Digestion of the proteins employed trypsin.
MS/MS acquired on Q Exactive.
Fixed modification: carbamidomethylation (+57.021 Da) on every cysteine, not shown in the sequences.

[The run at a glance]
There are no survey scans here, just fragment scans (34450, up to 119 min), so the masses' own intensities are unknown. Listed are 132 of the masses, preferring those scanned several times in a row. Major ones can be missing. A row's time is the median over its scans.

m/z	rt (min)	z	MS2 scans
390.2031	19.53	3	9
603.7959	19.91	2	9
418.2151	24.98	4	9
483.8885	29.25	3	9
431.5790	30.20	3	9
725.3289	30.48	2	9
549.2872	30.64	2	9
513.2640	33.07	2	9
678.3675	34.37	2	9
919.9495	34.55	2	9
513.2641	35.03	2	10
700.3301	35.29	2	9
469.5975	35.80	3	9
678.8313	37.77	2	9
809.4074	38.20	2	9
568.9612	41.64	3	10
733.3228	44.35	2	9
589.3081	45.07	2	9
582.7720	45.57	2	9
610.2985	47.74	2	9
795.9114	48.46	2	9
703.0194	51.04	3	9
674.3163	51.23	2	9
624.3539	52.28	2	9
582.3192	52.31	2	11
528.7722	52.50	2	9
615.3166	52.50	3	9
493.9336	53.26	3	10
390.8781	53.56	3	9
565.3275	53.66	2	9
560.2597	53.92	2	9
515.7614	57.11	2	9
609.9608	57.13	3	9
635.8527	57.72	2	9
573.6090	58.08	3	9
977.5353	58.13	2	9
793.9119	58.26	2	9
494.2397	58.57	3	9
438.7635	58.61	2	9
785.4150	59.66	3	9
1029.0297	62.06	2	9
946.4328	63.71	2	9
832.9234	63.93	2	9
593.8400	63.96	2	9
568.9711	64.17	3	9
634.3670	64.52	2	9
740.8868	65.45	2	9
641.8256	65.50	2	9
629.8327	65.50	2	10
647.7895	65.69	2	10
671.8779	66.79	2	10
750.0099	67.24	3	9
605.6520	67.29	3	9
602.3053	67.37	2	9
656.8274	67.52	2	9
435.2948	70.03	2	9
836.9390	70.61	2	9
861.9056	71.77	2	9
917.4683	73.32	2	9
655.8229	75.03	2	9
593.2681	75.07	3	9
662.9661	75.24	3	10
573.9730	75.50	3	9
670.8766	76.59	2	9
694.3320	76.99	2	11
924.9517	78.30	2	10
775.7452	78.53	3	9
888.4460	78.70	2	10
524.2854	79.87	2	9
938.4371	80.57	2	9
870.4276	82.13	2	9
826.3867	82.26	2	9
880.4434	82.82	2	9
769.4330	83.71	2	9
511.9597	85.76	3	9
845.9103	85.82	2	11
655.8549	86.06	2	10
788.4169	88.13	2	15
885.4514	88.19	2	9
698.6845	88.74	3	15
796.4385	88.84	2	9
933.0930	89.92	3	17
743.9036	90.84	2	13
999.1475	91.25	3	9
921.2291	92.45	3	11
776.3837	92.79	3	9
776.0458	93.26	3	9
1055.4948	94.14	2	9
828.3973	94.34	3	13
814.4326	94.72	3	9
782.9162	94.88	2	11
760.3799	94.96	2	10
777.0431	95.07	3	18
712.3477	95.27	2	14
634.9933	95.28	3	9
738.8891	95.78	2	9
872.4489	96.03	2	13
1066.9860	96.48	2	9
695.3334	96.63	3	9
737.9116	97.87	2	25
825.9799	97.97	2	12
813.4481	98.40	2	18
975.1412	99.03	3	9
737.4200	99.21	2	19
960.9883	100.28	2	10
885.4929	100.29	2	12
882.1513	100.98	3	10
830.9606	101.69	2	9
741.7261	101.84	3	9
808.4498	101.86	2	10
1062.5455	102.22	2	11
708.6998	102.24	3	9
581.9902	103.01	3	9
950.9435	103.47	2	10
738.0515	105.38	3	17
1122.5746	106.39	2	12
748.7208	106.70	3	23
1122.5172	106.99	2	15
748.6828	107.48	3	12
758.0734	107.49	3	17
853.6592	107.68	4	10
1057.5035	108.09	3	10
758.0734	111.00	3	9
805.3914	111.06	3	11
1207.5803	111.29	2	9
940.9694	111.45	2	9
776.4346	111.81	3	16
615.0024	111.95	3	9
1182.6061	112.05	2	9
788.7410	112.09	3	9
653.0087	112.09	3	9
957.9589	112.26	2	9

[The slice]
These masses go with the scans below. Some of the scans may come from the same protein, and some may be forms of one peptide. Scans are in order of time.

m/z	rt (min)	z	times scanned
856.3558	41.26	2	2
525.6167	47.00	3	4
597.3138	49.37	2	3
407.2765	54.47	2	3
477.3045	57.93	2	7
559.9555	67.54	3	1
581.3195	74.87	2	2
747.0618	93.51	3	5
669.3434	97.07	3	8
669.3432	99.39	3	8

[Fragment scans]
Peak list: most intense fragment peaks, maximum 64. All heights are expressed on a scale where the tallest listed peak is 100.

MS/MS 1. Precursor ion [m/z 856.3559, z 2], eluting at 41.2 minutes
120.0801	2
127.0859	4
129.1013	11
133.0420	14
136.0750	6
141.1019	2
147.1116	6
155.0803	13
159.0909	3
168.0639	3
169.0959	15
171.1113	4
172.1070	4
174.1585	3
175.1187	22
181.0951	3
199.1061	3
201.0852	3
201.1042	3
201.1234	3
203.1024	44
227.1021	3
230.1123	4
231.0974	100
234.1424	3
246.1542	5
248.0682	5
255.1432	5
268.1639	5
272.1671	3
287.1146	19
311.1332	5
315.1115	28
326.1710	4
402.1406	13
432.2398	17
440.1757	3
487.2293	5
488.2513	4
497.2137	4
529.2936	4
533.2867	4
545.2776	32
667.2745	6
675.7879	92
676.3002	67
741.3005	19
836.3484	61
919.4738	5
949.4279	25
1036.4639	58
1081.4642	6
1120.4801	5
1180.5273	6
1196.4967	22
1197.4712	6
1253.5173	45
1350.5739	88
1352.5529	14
Assigned peaks:
175.1187  y1+ +R
246.1542  y2+ +A
488.2513  y4+ +NQ
545.2776  y5+ +G
836.3484  y7+ +CM
949.4279  y8+ +L
1036.4639  y9+ +S
1196.4967  y10+ +C
1253.5173  y11+ +G
1350.5739  y12+ +P
675.7879  y12++
231.0974  b2+ +TE
667.2745  y12-NH3++
203.1024  a2+
127.0859  int. PG-CO
155.0803  int. PG
201.1234  int. SL
248.0682  int. CS
315.1115  int. PGC
402.1406  int. PGCS
133.0420  imm C(cam)
Assignment: TEMPGCSLCMGNQAR
Estimated probability: 99%

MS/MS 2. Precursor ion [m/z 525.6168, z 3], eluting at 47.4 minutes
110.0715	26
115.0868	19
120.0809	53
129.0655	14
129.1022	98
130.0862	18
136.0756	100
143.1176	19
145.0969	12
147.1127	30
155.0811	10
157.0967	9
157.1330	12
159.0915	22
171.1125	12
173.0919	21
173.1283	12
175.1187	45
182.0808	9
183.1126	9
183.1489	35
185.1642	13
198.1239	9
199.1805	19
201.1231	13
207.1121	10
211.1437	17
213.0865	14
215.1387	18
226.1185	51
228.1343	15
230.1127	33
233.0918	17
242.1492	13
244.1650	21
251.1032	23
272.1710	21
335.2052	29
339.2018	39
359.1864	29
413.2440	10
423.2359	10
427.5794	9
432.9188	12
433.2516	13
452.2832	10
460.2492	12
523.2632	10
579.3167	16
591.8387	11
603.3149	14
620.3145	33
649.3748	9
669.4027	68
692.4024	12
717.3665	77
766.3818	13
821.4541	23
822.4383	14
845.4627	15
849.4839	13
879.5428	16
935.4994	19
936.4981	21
Assigned peaks:
147.1127  y1+ +K
620.3145  y4+ +FYY
717.3665  y5+ +P
359.1864  y5++
845.4627  y6+ +K
423.2359  y6++
157.0967  b2+ +GV
130.0862  y1-NH3+
129.1022  a2+
120.0809  imm F
136.0756  imm Y
Assignment: GVYVVDPKPFYYK
Estimated probability: 85%
Could also be: other (15%)

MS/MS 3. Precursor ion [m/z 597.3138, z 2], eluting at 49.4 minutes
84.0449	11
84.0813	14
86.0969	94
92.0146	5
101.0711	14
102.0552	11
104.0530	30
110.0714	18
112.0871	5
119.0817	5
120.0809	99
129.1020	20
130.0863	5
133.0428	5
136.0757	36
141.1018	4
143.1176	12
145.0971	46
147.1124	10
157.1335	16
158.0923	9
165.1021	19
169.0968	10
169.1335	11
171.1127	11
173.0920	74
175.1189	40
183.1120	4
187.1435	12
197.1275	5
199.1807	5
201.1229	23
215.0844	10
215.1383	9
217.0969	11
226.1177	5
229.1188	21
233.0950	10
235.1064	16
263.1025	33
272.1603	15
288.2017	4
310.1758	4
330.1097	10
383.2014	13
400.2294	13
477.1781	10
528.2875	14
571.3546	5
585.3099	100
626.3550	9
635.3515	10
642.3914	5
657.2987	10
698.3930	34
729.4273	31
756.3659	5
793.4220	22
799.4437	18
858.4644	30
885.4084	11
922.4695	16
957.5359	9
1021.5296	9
Assigned peaks:
175.1189  y1+ +R
729.4273  y7+
858.4644  y8+ +E
1021.5296  y9+ +Y
173.0920  b2+ +TA
158.0923  y1-NH3+
145.0971  a2+
84.0449  imm E-H2O
86.0969  imm L/I
102.0552  imm E
112.0871  imm R-NH3
136.0757  imm Y
Assignment: TAYEAILEAGR
Estimated probability: 60%
Could also be: other (40%)

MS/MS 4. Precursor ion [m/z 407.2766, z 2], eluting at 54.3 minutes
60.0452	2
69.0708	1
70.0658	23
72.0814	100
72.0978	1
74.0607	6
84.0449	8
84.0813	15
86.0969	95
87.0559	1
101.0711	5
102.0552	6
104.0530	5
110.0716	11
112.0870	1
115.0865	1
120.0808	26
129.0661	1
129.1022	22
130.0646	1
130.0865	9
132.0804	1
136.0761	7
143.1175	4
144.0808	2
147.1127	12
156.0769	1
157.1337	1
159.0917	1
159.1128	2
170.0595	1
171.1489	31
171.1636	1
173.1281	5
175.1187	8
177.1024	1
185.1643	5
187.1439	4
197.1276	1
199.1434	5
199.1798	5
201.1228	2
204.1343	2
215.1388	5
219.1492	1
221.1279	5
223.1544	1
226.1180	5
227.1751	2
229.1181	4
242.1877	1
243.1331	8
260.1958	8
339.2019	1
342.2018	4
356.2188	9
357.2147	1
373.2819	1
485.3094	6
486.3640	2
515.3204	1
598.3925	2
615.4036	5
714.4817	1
Assigned peaks:
147.1127  y1+ +K
260.1958  y2+ +I
373.2819  y3+ +L
486.3640  y4+ +I
714.4817  y6+ +LD
129.1022  y1-H2O+
130.0865  y1-NH3+
242.1877  y2-H2O+
185.1643  a2+
199.1798  int. IL-CO
201.1228  int. LD-CO
227.1751  int. IL
229.1181  int. LD
342.2018  int. LDI
72.0814  imm V
84.0813  imm K-NH3
86.0969  imm L/I
Assignment: VLDILIK
Estimated probability: 50%
Could also be: VLDIILK (50%)
Protein: PAZ domain-containing protein (PANT1444_LOCUS8177, A0A7S0EFT8)

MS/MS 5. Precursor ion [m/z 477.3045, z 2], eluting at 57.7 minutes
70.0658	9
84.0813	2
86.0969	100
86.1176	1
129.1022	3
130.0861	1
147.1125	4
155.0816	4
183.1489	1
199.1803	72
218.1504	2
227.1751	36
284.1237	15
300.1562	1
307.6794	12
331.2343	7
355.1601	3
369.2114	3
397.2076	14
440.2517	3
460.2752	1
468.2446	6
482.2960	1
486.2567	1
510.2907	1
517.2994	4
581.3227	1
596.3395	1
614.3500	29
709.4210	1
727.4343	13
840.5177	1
Assigned peaks:
147.1125  y1+ +K
727.4343  y7+
840.5177  y8+ +L
227.1751  b2+ +LL
129.1022  y1-H2O+
130.0861  y1-NH3+
709.4210  y7-H2O+
482.2960  b5-H2O+
199.1803  a2+
70.0658  imm P
84.0813  imm K-NH3
86.0969  imm L/I
Assignment: LLSSVPPIK
Estimated probability: 45%
Could also be: other (55%)

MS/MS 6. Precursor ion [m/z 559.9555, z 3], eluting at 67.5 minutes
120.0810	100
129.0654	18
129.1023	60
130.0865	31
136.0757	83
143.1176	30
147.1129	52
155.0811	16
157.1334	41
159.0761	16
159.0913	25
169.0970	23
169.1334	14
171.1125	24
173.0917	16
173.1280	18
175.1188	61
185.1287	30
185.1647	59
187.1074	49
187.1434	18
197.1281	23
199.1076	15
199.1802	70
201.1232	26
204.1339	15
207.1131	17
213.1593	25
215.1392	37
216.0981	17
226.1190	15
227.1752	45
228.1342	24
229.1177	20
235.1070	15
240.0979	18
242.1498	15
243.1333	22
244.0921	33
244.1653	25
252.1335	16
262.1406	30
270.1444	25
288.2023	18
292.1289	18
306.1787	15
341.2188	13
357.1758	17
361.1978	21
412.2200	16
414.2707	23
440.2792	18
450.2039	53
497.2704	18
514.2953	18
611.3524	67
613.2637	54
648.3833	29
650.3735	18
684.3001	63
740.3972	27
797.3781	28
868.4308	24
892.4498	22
Assigned peaks:
147.1129  y1+ +K
262.1406  y2+ +D
450.2039  y4+ +GM
613.2637  y5+ +Y
684.3001  y6+ +A
797.3781  y7+ +L
868.4308  y8+ +A
227.1752  b2+ +II
341.2188  b3+ +N
129.1023  y1-H2O+
130.0865  y1-NH3+
199.1802  a2+
252.1335  int. PTA-H2O
270.1444  int. PTA
292.1289  int. AYG
357.1758  int. INE
412.2200  int. PTAAA
136.0757  imm Y
Assignment: IINEPTAAALAYGMDK
Estimated probability: 99%

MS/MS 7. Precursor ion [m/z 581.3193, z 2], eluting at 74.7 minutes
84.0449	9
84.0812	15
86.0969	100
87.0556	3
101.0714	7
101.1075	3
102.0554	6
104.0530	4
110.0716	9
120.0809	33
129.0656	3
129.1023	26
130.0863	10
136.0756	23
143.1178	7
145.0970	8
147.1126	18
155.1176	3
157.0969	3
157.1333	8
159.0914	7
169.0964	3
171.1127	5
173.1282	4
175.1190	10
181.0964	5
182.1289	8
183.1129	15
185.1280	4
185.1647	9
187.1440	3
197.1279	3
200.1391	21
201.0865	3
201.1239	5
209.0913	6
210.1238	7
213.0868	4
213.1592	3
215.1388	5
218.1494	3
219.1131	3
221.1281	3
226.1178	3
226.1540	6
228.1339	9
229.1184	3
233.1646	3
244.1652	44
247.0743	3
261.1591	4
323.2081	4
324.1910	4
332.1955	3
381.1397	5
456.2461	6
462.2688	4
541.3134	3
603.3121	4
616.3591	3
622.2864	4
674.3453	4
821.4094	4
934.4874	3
Assigned peaks:
147.1126  y1+ +K
218.1494  y2+ +A
332.1955  y3+ +N
821.4094  y8+
934.4874  y9+ +L
228.1339  b2+ +VQ
129.1023  y1-H2O+
130.0863  y1-NH3+
201.1239  y2-NH3+
210.1238  b2-H2O+
323.2081  b3-H2O+
324.1910  b3-NH3+
200.1391  a2+
84.0449  imm E-H2O
84.0812  imm K-NH3
86.0969  imm L/I
87.0556  imm N
101.0714  imm Q
101.1075  imm K
102.0554  imm E
120.0809  imm F
Assignment: VQLGEGVFNAK
Estimated probability: 90%

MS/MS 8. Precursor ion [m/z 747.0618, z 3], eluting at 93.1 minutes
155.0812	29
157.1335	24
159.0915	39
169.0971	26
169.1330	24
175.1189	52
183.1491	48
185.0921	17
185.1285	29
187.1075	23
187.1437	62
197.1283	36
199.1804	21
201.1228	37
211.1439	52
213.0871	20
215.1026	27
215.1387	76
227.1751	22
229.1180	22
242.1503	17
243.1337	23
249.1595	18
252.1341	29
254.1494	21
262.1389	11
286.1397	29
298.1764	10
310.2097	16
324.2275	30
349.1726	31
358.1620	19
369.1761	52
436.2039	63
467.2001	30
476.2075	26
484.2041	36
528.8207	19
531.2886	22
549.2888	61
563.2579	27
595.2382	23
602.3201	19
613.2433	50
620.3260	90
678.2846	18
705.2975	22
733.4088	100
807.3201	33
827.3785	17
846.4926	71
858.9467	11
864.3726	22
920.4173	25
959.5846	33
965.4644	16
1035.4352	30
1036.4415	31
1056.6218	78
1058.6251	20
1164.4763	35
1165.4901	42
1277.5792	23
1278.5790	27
Assigned peaks:
175.1189  y1+ +R
602.3201  y5+
1056.6218  y10+
528.8207  y10++
Assignment: AQLAVAGAASDPMAAAIKQIADR
Estimated probability: 50%
Could also be: AGEHGRGFAVVADEVRTLAQR (15%); other (35%)

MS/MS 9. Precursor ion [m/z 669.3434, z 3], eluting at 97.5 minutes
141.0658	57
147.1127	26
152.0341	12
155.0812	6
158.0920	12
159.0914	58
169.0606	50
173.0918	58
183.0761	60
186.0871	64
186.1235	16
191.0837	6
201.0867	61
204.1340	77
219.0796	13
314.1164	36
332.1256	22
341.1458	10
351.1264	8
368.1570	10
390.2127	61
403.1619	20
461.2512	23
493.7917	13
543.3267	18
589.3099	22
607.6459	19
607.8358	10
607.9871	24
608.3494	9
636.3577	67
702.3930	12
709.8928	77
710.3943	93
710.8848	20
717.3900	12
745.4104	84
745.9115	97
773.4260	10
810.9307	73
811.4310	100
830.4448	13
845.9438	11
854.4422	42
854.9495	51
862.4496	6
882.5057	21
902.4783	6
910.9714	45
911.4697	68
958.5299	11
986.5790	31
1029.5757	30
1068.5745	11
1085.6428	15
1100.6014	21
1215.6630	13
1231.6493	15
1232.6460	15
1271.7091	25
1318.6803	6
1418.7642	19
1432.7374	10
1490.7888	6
Assigned peaks:
147.1127  y1+ +K
910.9714  y16++
186.0871  b2+ +QG
830.4448  b7+
169.0606  b2-NH3+
158.0920  a2+
911.4697  y16++ 13C
Assignment: QGIEVRFAESDKAEDLAK
Estimated probability: 25%
Could also be: other (75%)

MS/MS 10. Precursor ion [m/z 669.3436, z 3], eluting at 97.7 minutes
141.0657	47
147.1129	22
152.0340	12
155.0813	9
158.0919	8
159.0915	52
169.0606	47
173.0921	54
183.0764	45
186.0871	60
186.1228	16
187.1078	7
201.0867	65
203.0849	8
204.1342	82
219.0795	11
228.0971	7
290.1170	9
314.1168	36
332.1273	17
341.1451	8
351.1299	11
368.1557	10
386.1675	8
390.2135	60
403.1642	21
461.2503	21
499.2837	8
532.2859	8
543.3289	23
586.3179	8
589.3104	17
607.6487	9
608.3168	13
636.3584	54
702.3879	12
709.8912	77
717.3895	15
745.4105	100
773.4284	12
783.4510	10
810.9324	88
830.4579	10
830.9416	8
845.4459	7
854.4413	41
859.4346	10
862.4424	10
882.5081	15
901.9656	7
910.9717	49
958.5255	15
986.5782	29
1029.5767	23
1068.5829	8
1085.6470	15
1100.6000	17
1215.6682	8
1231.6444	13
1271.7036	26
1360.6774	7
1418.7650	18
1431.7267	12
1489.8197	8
Assigned peaks:
147.1129  y1+ +K
854.4413  y15++
910.9717  y16++ +I
607.6487  y16+++
186.0871  b2+ +QG
830.4579  b7+
1360.6774  b12+
1431.7267  b13+ +A
901.9656  y16-H2O++
169.0606  b2-NH3+
158.0919  a2+
Assignment: QGIEVRFAESDKAEDLAK
Estimated probability: 25%
Could also be: ANTSLTTLNMERNGLGWK (15%); other (60%)

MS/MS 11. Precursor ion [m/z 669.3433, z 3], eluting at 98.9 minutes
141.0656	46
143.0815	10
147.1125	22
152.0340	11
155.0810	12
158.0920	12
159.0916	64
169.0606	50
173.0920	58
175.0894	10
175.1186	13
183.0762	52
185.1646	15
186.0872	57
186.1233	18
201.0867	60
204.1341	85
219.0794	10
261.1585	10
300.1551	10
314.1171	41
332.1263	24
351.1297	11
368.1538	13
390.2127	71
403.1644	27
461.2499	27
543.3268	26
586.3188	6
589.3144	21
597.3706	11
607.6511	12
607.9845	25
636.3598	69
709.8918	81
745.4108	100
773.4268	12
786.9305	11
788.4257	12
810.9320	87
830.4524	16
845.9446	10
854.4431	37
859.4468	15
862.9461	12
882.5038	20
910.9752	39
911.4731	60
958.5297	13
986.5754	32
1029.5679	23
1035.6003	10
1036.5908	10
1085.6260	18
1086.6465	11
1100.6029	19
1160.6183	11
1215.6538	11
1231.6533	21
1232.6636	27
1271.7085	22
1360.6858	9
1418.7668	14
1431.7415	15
Assigned peaks:
147.1125  y1+ +K
910.9752  y16++
607.6511  y16+++
186.0872  b2+ +QG
830.4524  b7+
1360.6858  b12+
169.0606  b2-NH3+
158.0920  a2+
607.9845  y16+++ 13C
911.4731  y16++ 13C
Assignment: QGIEVRFAESDKAEDLAK
Estimated probability: 45%
Could also be: ANTSLTTLNMERNGLGWK (15%); other (40%)

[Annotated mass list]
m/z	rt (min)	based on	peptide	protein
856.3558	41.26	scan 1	TEMPGCSLCMGNQAR	-
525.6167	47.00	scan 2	GVYVVDPKPFYYK	-
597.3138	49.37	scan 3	TAYEAILEAGR (uncertain)	-
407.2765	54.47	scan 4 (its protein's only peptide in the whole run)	VLDILIK (I or L uncertain)	PAZ domain-containing protein (A0A7S0EFT8) (rests on one peptide)
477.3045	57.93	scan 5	LLSSVPPIK (only a guess)	-
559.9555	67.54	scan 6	IINEPTAAALAYGMDK	-
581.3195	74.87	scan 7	VQLGEGVFNAK	-
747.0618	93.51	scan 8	AQLAVAGAASDPMAAAIKQIADR (uncertain)	-
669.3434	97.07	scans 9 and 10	QGIEVRFAESDKAEDLAK (only a guess)	-
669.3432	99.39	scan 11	QGIEVRFAESDKAEDLAK (only a guess)	-